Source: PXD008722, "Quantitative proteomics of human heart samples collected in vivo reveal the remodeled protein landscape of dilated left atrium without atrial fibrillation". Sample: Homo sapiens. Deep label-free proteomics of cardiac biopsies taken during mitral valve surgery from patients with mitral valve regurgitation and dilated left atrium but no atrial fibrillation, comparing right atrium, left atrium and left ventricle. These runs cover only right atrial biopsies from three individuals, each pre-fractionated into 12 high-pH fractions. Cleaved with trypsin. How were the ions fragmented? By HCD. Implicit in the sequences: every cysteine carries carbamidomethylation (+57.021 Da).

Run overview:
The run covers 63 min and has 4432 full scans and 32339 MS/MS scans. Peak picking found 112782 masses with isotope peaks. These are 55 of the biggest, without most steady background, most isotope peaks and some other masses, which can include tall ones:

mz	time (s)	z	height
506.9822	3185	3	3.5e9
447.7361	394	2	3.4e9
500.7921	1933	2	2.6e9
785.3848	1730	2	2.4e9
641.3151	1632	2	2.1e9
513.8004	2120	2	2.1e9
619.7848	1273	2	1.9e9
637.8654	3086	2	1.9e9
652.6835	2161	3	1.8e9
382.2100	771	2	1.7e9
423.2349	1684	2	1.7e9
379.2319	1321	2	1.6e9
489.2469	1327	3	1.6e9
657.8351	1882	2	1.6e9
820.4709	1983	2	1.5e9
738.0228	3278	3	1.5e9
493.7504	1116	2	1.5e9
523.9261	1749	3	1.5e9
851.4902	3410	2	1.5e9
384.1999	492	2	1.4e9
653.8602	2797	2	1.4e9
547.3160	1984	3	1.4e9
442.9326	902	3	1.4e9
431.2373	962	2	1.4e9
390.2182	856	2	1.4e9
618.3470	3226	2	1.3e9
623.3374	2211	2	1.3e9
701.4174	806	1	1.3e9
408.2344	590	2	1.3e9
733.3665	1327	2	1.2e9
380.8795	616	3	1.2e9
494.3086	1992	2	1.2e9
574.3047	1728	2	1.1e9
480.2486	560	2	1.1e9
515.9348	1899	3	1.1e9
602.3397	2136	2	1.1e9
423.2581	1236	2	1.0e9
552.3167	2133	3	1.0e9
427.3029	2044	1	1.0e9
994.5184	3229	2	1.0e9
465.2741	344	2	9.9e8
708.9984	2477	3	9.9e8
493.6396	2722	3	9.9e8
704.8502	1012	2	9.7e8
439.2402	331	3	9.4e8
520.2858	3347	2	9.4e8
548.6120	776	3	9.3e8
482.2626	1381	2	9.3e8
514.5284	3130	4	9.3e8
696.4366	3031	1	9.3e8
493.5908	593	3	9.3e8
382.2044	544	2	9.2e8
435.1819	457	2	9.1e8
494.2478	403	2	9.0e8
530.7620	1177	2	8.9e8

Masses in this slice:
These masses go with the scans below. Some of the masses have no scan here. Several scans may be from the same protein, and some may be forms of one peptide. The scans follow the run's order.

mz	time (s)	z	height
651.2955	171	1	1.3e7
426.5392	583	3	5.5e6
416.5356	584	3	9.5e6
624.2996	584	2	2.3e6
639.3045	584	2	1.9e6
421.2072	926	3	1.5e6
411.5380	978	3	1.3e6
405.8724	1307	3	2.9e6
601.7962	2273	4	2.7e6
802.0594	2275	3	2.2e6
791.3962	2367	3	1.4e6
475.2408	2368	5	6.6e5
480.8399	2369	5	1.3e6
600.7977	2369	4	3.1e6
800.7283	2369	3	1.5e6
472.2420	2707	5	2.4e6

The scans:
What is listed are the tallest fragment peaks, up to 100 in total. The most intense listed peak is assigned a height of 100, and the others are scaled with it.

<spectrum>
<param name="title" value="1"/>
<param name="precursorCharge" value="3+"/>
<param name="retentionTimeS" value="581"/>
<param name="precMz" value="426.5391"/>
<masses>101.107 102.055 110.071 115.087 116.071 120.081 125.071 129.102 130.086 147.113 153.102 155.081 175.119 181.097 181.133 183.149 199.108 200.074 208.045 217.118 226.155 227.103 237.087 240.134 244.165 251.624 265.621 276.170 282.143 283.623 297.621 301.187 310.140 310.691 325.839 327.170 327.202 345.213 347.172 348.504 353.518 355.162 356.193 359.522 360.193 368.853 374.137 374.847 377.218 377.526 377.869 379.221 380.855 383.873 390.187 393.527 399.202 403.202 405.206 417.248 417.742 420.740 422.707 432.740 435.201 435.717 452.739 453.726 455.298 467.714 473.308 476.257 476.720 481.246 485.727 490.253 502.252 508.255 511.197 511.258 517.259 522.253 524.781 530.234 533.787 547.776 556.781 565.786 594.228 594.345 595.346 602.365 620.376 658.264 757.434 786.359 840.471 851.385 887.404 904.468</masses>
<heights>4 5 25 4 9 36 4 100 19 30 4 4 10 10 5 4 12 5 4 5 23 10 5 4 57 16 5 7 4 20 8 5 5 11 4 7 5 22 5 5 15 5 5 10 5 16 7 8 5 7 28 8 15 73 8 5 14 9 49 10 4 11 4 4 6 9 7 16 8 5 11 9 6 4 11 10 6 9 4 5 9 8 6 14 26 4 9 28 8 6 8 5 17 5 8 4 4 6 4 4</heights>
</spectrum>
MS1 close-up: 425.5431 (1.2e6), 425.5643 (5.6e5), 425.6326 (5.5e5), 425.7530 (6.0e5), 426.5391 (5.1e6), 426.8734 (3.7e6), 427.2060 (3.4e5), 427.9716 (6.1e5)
Rank 1: M[Oxidation]PEM[Oxidation]HFKTPK
Estimated confidence: confident
Other candidates: none
Protein: Neuroblast differentiation-associated protein AHNAK (AHNAK, Q09666)
Peak labels: 147.113 y1 | 244.165 y2 | 345.213 y3 | 473.308 y4 | 620.376 y5 | 310.691 y5++ | 757.434 y6 | 379.221 y6++ | 904.468 y7 | 452.739 y7++ | 517.259 y8++ | 565.786 y9++ | 377.526 y9+++ | 374.137 b3 | 129.102 y1-H2O | 130.086 y1-NH3 | 226.155 y2-H2O | 327.202 y3-H2O | 455.298 y4-H2O | 602.365 y5-H2O | 840.471 y7-CH4SO | 420.740 y7-CH4SO++ | 508.255 y8-H2O++ | 533.787 y9-CH4SO++ | 556.781 y9-H2O++ | 181.097 b2-CH4SO | 310.140 b3-CH4SO | 405.206 prec-CH4SO+++ | 377.218 internal FKT | 511.197 internal PEM[Oxidation]H | 658.264 internal PEM[Oxidation]HF | 786.359 internal PEM[Oxidation]HFK | 101.107 immonium K | 102.055 immonium E | 110.071 immonium H | 120.081 immonium F

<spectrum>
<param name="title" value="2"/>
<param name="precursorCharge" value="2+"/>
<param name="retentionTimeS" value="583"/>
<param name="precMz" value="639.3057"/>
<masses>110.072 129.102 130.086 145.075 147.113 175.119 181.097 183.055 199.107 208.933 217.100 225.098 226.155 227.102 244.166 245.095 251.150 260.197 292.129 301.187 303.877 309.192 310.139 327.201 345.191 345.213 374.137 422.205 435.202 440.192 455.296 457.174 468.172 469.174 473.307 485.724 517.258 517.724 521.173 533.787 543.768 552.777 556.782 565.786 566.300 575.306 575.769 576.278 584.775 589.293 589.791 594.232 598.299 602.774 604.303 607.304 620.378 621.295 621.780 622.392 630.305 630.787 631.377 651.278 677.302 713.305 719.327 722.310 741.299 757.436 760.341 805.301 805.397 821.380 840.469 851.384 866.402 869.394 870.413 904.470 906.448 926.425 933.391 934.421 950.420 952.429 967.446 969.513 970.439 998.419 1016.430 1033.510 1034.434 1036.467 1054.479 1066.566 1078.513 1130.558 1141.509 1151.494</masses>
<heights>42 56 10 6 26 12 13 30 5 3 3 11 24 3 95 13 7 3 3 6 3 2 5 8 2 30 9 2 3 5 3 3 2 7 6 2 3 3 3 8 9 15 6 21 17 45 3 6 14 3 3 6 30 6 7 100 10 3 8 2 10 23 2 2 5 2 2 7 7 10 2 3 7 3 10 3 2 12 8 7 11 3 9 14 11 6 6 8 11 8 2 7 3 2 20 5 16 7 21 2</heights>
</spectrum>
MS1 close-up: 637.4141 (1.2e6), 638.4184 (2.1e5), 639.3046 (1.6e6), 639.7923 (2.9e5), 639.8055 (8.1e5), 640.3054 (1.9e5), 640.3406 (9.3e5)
Same neutral mass as scan 1, in a different charge state and at about the same time. The peaks in common include that scan's y2, y3, y4, y5, y6, y7, y8++ and y9++.
Rank 1: M[Oxidation]PEM[Oxidation]HFKTPK
Estimated confidence: confident
Other candidates: none
Protein: Neuroblast differentiation-associated protein AHNAK (AHNAK, Q09666)
Peak labels: 147.113 y1 | 244.166 y2 | 345.213 y3 | 473.307 y4 | 620.378 y5 | 757.436 y6 | 904.470 y7 | 1033.510 y8 | 517.258 y8++ | 1130.558 y9 | 565.786 y9++ | 245.095 b2 | 374.137 b3 | 521.173 b4 | 805.301 b6 | 933.391 b7 | 1034.434 b8 | 517.724 b8++ | 129.102 y1-H2O | 130.086 y1-NH3 | 226.155 y2-H2O | 327.201 y3-H2O | 455.296 y4-H2O | 840.469 y7-CH4SO | 969.513 y8-CH4SO | 1066.566 y9-CH4SO | 533.787 y9-CH4SO++ | 556.782 y9-H2O++ | 181.097 b2-CH4SO | 310.139 b3-CH4SO | 457.174 b4-CH4SO | 594.232 b5-CH4SO | 741.299 b6-CH4SO | 869.394 b7-CH4SO | 970.439 b8-CH4SO | 1016.430 b8-H2O | 217.100 a2 | 607.304 prec-CH4SO++ | 630.305 prec-H2O++ | 630.787 prec-NH3++ | 110.072 immonium H
Likely also present: HSSTFDQTAER, 2+, precursor 639.79. Ions: 175.119 y1 | 225.098 b2 | 604.303 y5 | 719.327 y6 | 866.402 y7 | 967.446 y8 | 1054.479 y9 | 1141.509 y10

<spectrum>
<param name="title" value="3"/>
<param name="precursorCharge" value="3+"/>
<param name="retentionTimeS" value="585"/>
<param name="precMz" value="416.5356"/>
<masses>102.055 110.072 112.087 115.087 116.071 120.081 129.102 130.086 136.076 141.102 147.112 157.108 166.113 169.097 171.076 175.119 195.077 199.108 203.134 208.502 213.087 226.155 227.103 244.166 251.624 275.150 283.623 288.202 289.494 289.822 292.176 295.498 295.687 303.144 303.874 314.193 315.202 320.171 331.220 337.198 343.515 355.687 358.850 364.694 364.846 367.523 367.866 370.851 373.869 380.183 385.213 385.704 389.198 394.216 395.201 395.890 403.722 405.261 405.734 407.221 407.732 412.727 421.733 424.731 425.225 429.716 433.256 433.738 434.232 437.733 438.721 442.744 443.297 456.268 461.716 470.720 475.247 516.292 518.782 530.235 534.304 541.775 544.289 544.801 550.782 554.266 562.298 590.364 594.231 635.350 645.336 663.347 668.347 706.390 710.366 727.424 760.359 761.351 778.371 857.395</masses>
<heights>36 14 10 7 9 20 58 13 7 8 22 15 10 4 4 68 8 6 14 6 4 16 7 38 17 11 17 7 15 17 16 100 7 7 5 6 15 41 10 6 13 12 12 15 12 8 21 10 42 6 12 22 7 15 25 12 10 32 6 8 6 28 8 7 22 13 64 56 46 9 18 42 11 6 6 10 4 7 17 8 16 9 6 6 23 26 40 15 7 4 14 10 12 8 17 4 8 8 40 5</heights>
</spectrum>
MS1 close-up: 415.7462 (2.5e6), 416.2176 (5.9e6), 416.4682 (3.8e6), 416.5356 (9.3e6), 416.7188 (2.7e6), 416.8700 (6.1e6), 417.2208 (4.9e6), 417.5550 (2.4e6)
Rank 1: M[Oxidation]PEM[Oxidation]HFKAPK
Estimated confidence: fairly confident
Other candidates: none
Protein: Neuroblast differentiation-associated protein AHNAK (AHNAK, Q09666)
Peak labels: 147.112 y1 | 244.166 y2 | 315.202 y3 | 443.297 y4 | 590.364 y5 | 295.687 y5++ | 727.424 y6 | 437.733 y7++ | 550.782 y9++ | 367.523 y9+++ | 129.102 y1-H2O | 130.086 y1-NH3 | 226.155 y2-H2O | 405.734 y7-CH4SO++ | 518.782 y9-CH4SO++ | 541.775 y9-H2O++ | 594.231 b5-CH4SO | 395.201 prec-CH4SO+++ | 102.055 immonium E | 110.072 immonium H | 120.081 immonium F

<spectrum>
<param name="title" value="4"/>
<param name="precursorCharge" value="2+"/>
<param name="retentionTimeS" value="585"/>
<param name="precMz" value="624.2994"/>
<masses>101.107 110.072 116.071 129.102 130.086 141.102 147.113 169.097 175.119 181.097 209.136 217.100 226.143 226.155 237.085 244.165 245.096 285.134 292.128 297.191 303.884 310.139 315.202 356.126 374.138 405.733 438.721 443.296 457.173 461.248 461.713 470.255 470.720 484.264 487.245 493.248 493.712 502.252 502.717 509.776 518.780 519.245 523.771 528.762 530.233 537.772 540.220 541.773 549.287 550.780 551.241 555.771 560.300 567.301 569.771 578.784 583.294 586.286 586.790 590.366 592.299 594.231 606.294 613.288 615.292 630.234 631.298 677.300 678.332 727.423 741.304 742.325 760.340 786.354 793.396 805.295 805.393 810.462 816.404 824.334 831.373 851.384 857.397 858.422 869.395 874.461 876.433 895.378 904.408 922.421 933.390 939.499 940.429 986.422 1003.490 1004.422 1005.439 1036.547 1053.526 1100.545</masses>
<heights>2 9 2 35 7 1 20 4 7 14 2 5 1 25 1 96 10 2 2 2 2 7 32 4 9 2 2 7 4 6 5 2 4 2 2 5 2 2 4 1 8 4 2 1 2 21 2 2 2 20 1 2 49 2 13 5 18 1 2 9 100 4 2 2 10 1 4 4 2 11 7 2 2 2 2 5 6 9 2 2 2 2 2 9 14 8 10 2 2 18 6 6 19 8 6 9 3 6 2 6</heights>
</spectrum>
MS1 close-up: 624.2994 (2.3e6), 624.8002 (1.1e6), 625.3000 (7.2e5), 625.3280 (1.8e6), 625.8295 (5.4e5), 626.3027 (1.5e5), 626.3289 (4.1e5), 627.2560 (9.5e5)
Same neutral mass as scan 3, in a different charge state and at about the same time. Shared peaks include scan 3's y1, y2, y3, y4, y5, y6 and y9++.
Rank 1: M[Oxidation]PEM[Oxidation]HFKAPK
Estimated confidence: confident
Other candidates: none
Protein: Neuroblast differentiation-associated protein AHNAK (AHNAK, Q09666)
Peak labels: 147.113 y1 | 244.165 y2 | 315.202 y3 | 443.296 y4 | 590.366 y5 | 727.423 y6 | 874.461 y7 | 1003.490 y8 | 502.252 y8++ | 1100.545 y9 | 550.780 y9++ | 245.096 b2 | 374.138 b3 | 805.295 b6 | 933.390 b7 | 1004.422 b8 | 502.717 b8++ | 551.241 b9++ | 129.102 y1-H2O | 130.086 y1-NH3 | 226.155 y2-H2O | 297.191 y3-H2O | 810.462 y7-CH4SO | 939.499 y8-CH4SO | 470.255 y8-CH4SO++ | 493.248 y8-H2O++ | 1036.547 y9-CH4SO | 518.780 y9-CH4SO++ | 541.773 y9-H2O++ | 181.097 b2-CH4SO | 310.139 b3-CH4SO | 356.126 b3-H2O | 457.173 b4-CH4SO | 594.231 b5-CH4SO | 741.304 b6-CH4SO | 869.395 b7-CH4SO | 940.429 b8-CH4SO | 986.422 b8-H2O | 493.712 b8-H2O++ | 217.100 a2 | 592.299 prec-CH4SO++ | 615.292 prec-H2O++ | 484.264 internal HFKA | 786.354 internal PEM[Oxidation]HFK | 101.107 immonium K | 110.072 immonium H

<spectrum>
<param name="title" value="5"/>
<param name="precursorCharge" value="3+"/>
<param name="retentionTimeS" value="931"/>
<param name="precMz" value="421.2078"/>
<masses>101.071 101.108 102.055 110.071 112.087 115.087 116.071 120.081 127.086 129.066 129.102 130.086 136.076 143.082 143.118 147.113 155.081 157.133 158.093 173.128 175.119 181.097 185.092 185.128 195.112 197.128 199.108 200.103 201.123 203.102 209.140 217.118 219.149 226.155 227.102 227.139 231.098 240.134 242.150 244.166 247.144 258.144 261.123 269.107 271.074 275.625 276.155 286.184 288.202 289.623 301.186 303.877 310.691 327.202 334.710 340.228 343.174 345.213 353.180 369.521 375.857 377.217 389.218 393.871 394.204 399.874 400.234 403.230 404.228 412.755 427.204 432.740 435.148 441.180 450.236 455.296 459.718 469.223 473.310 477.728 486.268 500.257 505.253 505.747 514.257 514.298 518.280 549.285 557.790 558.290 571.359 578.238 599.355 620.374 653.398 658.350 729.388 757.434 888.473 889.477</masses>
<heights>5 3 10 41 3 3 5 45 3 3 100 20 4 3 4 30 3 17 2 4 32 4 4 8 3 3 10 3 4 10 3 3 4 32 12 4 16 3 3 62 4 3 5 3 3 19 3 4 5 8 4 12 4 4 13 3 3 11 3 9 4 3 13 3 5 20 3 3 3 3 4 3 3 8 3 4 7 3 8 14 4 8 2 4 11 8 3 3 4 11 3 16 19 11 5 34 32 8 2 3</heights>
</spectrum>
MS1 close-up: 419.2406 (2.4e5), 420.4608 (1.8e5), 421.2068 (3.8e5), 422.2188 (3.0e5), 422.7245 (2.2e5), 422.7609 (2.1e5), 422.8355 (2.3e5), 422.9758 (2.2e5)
Relative to scan 1, the neutral mass is about 15.99 Da lighter. The peaks in common include that scan's y1, y2, y3, y4, y5, y5++ and y6. Moved by the same mass, divided by the ion's charge: scan 1's y7 to 888.473, y9++ to 557.790.
Rank 1: M[Oxidation]PEMHFKTPK
Estimated confidence: fairly confident
Other candidates: none
Protein: Neuroblast differentiation-associated protein AHNAK (AHNAK, Q09666)
Peak labels: 147.113 y1 | 244.166 y2 | 345.213 y3 | 473.310 y4 | 620.374 y5 | 310.691 y5++ | 757.434 y6 | 888.473 y7 | 557.790 y9++ | 129.102 y1-H2O | 130.086 y1-NH3 | 226.155 y2-H2O | 227.139 y2-NH3 | 327.202 y3-H2O | 455.296 y4-H2O | 500.257 y8-H2O++ | 181.097 b2-CH4SO | 441.180 b4-CH4SO | 578.238 b5-CH4SO | 399.874 prec-CH4SO+++ | 377.217 internal FKT | 101.108 immonium K | 102.055 immonium E | 110.071 immonium H | 120.081 immonium F | 889.477 y7 isotope

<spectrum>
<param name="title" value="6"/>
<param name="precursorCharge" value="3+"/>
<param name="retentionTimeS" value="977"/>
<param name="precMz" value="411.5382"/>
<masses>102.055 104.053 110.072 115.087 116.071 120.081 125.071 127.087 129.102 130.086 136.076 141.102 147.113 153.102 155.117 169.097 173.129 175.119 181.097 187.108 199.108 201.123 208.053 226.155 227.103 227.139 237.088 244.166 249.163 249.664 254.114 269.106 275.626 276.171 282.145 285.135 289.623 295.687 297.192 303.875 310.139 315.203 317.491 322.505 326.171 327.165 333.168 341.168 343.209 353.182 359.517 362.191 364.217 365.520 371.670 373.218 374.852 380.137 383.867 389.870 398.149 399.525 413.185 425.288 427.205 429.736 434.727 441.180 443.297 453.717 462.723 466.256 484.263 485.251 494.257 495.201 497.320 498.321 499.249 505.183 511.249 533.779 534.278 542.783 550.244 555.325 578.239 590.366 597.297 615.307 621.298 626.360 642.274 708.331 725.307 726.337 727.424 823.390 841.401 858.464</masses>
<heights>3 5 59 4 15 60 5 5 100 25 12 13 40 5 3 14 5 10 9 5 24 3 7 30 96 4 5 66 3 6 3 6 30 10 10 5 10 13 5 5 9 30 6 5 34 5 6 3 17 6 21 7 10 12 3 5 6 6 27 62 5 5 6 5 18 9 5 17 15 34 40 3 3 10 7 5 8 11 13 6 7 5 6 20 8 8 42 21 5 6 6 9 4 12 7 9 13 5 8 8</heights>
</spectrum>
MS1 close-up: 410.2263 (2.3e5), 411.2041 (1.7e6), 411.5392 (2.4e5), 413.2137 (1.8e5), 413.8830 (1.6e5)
Rank 1: M[Oxidation]PEMHFKAPK at M+1
Estimated confidence: confident
Other candidates: none
Protein: Neuroblast differentiation-associated protein AHNAK (AHNAK, Q09666)
Peak labels: 147.113 y1 | 244.166 y2 | 315.203 y3 | 443.297 y4 | 590.366 y5 | 295.687 y5++ | 727.424 y6 | 364.217 y6++ | 858.464 y7 | 429.736 y7++ | 494.257 y8++ | 542.783 y9++ | 362.191 y9+++ | 505.183 b4 | 129.102 y1-H2O | 130.086 y1-NH3 | 226.155 y2-H2O | 227.139 y2-NH3 | 297.192 y3-H2O | 425.288 y4-H2O | 485.251 y8-H2O++ | 533.779 y9-H2O++ | 181.097 b2-CH4SO | 310.139 b3-CH4SO | 441.180 b4-CH4SO | 578.239 b5-CH4SO | 725.307 b6-CH4SO | 389.870 prec-CH4SO+++ | 380.137 internal EMH-H2O | 398.149 internal EMH | 484.263 internal HFKA | 495.201 internal PEMH | 642.274 internal PEMHF | 102.055 immonium E | 104.053 immonium M | 110.072 immonium H | 120.081 immonium F | 534.278 y9-H2O++ isotope

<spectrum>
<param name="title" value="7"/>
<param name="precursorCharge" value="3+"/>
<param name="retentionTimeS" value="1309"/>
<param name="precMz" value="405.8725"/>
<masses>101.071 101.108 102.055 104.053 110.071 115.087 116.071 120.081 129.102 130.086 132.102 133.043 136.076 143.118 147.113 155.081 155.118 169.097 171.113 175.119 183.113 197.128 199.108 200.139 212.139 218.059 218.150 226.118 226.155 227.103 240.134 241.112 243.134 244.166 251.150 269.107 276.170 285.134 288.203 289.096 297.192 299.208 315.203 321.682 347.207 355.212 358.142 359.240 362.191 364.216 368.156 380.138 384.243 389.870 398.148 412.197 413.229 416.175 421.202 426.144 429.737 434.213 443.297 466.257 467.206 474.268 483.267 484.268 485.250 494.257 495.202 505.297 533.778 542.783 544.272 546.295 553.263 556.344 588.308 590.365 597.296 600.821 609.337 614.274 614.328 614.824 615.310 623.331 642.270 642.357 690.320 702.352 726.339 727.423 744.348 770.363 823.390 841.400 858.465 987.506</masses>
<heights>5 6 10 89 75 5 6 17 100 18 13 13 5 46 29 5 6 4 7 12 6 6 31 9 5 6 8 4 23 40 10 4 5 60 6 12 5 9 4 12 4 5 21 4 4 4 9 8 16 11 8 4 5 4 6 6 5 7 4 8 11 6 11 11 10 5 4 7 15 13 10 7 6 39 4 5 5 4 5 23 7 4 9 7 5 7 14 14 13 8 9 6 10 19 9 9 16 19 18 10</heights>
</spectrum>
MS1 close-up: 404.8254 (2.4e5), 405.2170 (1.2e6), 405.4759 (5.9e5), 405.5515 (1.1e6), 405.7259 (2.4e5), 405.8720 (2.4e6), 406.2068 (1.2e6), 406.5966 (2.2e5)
Compared with scan 4, the neutral mass is about 31.99 Da lighter. Shared peaks include that scan's y1, y2, y3, y4, y5 and y6.
Rank 1: MPEMHFKAPK
Estimated confidence: confident
Other candidates: none
Protein: Neuroblast differentiation-associated protein AHNAK (AHNAK, Q09666)
Peak labels: 147.113 y1 | 244.166 y2 | 315.203 y3 | 443.297 y4 | 590.365 y5 | 727.423 y6 | 364.216 y6++ | 858.465 y7 | 429.737 y7++ | 987.506 y8 | 494.257 y8++ | 542.783 y9++ | 362.191 y9+++ | 358.142 b3 | 129.102 y1-H2O | 130.086 y1-NH3 | 226.155 y2-H2O | 297.192 y3-H2O | 485.250 y8-H2O++ | 533.778 y9-H2O++ | 347.207 internal FKA | 380.138 internal EMH-H2O | 398.148 internal EMH | 413.229 internal HFK | 416.175 internal MHF | 484.268 internal HFKA | 495.202 internal PEMH | 544.272 internal MHFK | 642.270 internal PEMHF | 770.363 internal PEMHFK | 101.108 immonium K | 102.055 immonium E | 104.053 immonium M | 110.071 immonium H | 120.081 immonium F

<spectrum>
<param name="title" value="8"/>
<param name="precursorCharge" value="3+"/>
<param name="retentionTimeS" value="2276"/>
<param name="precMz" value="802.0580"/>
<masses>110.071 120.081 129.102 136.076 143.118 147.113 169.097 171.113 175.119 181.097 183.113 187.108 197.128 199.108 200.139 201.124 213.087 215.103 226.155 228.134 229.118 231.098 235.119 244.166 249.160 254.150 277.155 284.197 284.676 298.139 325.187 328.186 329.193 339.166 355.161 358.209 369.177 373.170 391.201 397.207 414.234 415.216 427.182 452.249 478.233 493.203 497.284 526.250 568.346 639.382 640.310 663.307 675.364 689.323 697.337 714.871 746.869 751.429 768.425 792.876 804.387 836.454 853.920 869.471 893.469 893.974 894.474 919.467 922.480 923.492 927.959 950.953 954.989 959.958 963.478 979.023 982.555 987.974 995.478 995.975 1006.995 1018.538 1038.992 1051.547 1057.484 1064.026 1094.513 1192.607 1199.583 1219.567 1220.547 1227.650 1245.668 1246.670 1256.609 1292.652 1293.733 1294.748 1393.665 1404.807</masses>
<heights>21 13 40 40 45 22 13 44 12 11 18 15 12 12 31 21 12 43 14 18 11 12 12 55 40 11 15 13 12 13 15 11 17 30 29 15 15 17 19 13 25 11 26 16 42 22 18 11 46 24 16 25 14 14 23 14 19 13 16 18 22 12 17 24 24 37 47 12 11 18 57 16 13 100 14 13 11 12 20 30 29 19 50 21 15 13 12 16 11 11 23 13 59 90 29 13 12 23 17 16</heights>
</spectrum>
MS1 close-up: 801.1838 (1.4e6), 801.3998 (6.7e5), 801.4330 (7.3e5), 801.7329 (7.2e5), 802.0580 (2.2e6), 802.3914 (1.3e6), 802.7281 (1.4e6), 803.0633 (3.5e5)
Rank 1: VDISAPDVDVHGPDW[Dioxidation]HLKM[Oxidation]PK
Estimated confidence: fairly confident
Other candidates: none
Protein: Neuroblast differentiation-associated protein AHNAK (AHNAK, Q09666)
Peak labels: 147.113 y1 | 244.166 y2 | 391.201 y3 | 1199.583 y9 | 1256.609 y10 | 1393.665 y11 | 697.337 y11++ | 746.869 y12++ | 804.387 y13++ | 853.920 y14++ | 959.958 y16++ | 995.478 y17++ | 1038.992 y18++ | 215.103 b2 | 328.186 b3 | 415.216 b4 | 129.102 y1-H2O | 226.155 y2-H2O | 1192.607 y10-CH4SO | 714.871 y12-CH4SO++ | 927.959 y16-CH4SO++ | 950.953 y16-H2O++ | 963.478 y17-CH4SO++ | 1006.995 y18-CH4SO++ | 397.207 b4-H2O | 187.108 a2 | 427.182 internal PDVD | 526.250 internal PDVDV | 663.307 internal PDVDVH | 110.071 immonium H | 995.975 y17++ isotope

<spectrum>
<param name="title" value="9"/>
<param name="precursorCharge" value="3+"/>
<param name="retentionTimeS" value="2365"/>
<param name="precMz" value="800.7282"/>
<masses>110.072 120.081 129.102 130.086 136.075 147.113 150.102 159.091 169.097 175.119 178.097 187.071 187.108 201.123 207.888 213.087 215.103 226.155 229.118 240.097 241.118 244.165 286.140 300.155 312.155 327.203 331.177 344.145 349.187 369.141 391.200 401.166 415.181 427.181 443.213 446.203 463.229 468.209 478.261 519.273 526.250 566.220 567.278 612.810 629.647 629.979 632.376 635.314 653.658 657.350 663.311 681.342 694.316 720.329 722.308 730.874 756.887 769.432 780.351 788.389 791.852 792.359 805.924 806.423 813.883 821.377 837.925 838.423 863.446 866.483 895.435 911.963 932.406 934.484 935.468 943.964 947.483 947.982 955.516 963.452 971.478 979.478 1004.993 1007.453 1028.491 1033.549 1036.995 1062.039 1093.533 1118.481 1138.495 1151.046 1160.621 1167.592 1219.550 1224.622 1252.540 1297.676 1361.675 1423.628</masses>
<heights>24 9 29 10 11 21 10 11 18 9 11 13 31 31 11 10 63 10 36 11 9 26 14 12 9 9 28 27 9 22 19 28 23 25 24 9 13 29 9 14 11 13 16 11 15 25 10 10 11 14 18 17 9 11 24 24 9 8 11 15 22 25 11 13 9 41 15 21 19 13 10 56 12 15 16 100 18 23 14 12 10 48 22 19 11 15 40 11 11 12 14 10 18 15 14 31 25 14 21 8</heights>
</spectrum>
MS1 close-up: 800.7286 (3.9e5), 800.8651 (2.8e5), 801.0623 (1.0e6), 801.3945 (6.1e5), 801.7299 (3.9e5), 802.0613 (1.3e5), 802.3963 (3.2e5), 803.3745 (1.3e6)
Rank 1: VDIDAPDVDVHGPDWHLKM[Oxidation]PK
Estimated confidence: confident
Other candidates: none
Protein: Neuroblast differentiation-associated protein AHNAK (AHNAK, Q09666)
Peak labels: 147.113 y1 | 244.165 y2 | 391.200 y3 | 632.376 y5 | 769.432 y6 | 955.516 y7 | 478.261 y7++ | 1167.592 y9 | 1224.622 y10 | 612.810 y10++ | 1361.675 y11 | 681.342 y11++ | 730.874 y12++ | 788.389 y13++ | 837.925 y14++ | 895.435 y15++ | 943.964 y16++ | 979.478 y17++ | 1036.995 y18++ | 1093.533 y19++ | 1151.046 y20++ | 215.103 b2 | 443.213 b4 | 129.102 y1-H2O | 130.086 y1-NH3 | 226.155 y2-H2O | 327.203 y3-CH4SO | 1160.621 y10-CH4SO | 1297.676 y11-CH4SO | 805.924 y14-CH4SO++ | 911.963 y16-CH4SO++ | 947.483 y17-CH4SO++ | 1004.993 y18-CH4SO++ | 1028.491 y18-NH3++ | 187.108 a2 | 300.155 internal IDA | 312.155 internal PDV | 344.145 internal DID | 415.181 internal DIDA | 427.181 internal PDVD | 526.250 internal PDVDV | 663.311 internal PDVDVH | 110.072 immonium H | 159.091 immonium W | 806.423 y14-CH4SO++ isotope | 838.423 y14++ isotope | 947.982 y17-CH4SO++ isotope

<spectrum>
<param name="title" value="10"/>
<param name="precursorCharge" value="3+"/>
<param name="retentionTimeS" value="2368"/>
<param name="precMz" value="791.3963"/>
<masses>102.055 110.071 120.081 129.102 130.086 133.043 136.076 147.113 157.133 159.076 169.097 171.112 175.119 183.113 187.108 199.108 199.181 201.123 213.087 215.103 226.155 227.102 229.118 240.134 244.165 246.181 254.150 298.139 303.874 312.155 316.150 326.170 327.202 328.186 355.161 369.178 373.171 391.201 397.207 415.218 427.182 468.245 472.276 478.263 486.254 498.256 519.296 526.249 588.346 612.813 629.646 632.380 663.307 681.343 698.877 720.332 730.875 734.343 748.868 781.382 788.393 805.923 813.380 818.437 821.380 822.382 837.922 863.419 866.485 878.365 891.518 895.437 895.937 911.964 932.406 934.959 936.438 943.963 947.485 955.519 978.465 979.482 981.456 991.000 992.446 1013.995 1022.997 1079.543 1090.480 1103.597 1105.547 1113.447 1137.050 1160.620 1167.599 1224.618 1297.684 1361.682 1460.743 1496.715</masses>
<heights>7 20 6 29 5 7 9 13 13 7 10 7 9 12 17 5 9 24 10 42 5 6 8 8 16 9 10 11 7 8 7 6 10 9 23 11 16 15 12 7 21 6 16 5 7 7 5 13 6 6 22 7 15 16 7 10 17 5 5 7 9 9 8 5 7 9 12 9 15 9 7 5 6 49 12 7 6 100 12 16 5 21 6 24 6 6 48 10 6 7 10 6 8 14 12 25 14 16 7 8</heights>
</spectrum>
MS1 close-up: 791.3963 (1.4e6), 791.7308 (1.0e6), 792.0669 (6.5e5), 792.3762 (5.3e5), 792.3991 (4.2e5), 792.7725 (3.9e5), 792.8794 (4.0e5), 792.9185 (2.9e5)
Compared with scan 8, this peptide measures about 31.99 Da lighter. Shared peaks include that scan's b2, b3, b4, y1, y2 and y3. Moved by the same mass, divided by the ion's charge: scan 8's y9 to 1167.599, y10 to 1224.618, y11 to 1361.682, y11++ to 681.343, y12++ to 730.875.
Rank 1: VDISAPDVDVHGPDWHLKM[Oxidation]PK
Estimated confidence: confident
Other candidates: none
Protein: Neuroblast differentiation-associated protein AHNAK (AHNAK, Q09666)
Peak labels: 147.113 y1 | 244.165 y2 | 391.201 y3 | 519.296 y4 | 632.380 y5 | 955.519 y7 | 478.263 y7++ | 1167.599 y9 | 1224.618 y10 | 612.813 y10++ | 1361.682 y11 | 681.343 y11++ | 1460.743 y12 | 730.875 y12++ | 788.393 y13++ | 837.922 y14++ | 895.437 y15++ | 943.963 y16++ | 979.482 y17++ | 1022.997 y18++ | 1079.543 y19++ | 1137.050 y20++ | 215.103 b2 | 328.186 b3 | 415.218 b4 | 486.254 b5 | 129.102 y1-H2O | 130.086 y1-NH3 | 226.155 y2-H2O | 327.202 y3-CH4SO | 891.518 y7-CH4SO | 1103.597 y9-CH4SO | 1160.620 y10-CH4SO | 1297.684 y11-CH4SO | 698.877 y12-CH4SO++ | 805.923 y14-CH4SO++ | 911.964 y16-CH4SO++ | 934.959 y16-H2O++ | 947.485 y17-CH4SO++ | 991.000 y18-CH4SO++ | 1013.995 y18-H2O++ | 397.207 b4-H2O | 468.245 b5-H2O | 187.108 a2 | 159.076 internal SA | 169.097 internal AP | 183.113 internal IS-H2O | 201.123 internal IS | 213.087 internal PD | 229.118 internal DI | 298.139 internal DIS-H2O | 312.155 internal PDV | 316.150 internal DIS | 427.182 internal PDVD | 526.249 internal PDVDV | 663.307 internal PDVDVH | 110.071 immonium H | 895.937 y15++ isotope

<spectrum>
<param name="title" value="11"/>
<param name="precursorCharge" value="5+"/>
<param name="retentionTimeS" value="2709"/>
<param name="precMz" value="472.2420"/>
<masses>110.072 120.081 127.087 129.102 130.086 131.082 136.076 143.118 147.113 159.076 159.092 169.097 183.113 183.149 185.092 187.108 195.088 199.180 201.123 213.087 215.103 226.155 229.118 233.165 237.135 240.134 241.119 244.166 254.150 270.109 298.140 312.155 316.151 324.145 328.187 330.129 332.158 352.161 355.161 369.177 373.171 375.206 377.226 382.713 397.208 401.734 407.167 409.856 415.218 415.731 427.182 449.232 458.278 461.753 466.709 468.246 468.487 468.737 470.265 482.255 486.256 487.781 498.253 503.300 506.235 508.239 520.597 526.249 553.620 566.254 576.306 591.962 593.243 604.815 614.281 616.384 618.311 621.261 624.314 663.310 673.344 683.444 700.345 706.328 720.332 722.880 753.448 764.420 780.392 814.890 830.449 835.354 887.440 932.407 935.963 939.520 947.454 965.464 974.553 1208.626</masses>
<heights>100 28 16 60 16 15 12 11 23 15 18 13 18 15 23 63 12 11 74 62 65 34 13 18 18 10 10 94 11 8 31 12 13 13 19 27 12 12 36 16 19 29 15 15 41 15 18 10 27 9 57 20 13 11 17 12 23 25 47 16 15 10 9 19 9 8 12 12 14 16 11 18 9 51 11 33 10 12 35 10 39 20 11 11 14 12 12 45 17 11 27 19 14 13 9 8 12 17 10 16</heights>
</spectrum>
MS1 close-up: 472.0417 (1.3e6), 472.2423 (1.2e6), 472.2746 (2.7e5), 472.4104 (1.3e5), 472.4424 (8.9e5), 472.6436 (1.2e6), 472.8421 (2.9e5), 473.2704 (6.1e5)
Rank 1: VDISAPDVDVHGPDWHLKMPK at M+1
Estimated confidence: confident
Other candidates: none
Protein: Neuroblast differentiation-associated protein AHNAK (AHNAK, Q09666)
Peak labels: 147.113 y1 | 244.166 y2 | 375.206 y3 | 503.300 y4 | 616.384 y5 | 753.448 y6 | 377.226 y6++ | 939.520 y7 | 470.265 y7++ | 576.306 y9++ | 1208.626 y10 | 604.815 y10++ | 673.344 y11++ | 449.232 y11+++ | 722.880 y12++ | 482.255 y12+++ | 780.392 y13++ | 520.597 y13+++ | 553.620 y14+++ | 887.440 y15++ | 591.962 y15+++ | 935.963 y16++ | 624.314 y16+++ | 215.103 b2 | 328.187 b3 | 415.218 b4 | 486.256 b5 | 129.102 y1-H2O | 130.086 y1-NH3 | 226.155 y2-H2O | 461.753 y7-NH3++ | 397.208 b4-H2O | 468.246 b5-H2O | 187.108 a2 | 131.082 internal SA-CO | 159.076 internal SA | 169.097 internal AP | 183.113 internal IS-H2O | 185.092 internal PD-CO | 195.088 internal HG | 201.123 internal IS | 213.087 internal PD | 229.118 internal DI | 237.135 internal VH | 270.109 internal GPD | 298.140 internal DIS-H2O | 312.155 internal PDV | 316.151 internal DIS | 324.145 internal WH | 330.129 internal DVD | 352.161 internal DVH | 407.167 internal HGPD | 427.182 internal PDVD | 526.249 internal PDVDV | 663.310 internal PDVDVH | 110.072 immonium H | 159.092 immonium W

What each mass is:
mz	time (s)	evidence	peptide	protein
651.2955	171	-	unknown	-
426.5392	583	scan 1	M[Oxidation]PEM[Oxidation]HFKTPK	AHNAK
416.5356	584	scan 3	M[Oxidation]PEM[Oxidation]HFKAPK	AHNAK
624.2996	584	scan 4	M[Oxidation]PEM[Oxidation]HFKAPK	AHNAK
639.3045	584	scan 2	M[Oxidation]PEM[Oxidation]HFKTPK	AHNAK
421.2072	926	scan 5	M[Oxidation]PEMHFKTPK	AHNAK
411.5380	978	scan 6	M[Oxidation]PEMHFKAPK at M+1	AHNAK
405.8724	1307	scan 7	MPEMHFKAPK	AHNAK
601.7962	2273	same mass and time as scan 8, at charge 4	VDISAPDVDVHGPDW[Dioxidation]HLKM[Oxidation]PK	AHNAK
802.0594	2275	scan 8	VDISAPDVDVHGPDW[Dioxidation]HLKM[Oxidation]PK	AHNAK
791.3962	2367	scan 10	VDISAPDVDVHGPDWHLKM[Oxidation]PK	AHNAK
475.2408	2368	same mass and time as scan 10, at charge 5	VDISAPDVDVHGPDWHLKM[Oxidation]PK	AHNAK
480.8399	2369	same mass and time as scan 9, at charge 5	VDIDAPDVDVHGPDWHLKM[Oxidation]PK	AHNAK
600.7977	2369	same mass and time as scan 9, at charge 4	VDIDAPDVDVHGPDWHLKM[Oxidation]PK	AHNAK
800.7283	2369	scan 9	VDIDAPDVDVHGPDWHLKM[Oxidation]PK	AHNAK
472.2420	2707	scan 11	VDISAPDVDVHGPDWHLKMPK at M+1	AHNAK

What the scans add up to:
- Scans 1, 2, 3, 4, 5, 6, 7, 8, 9, 10 and 11: 4 peptides of Neuroblast differentiation-associated protein AHNAK (AHNAK, Q09666). These scans cover residues 731-751, 1185-1194, 1313-1322 and 1364-1384 of its 5890 residues.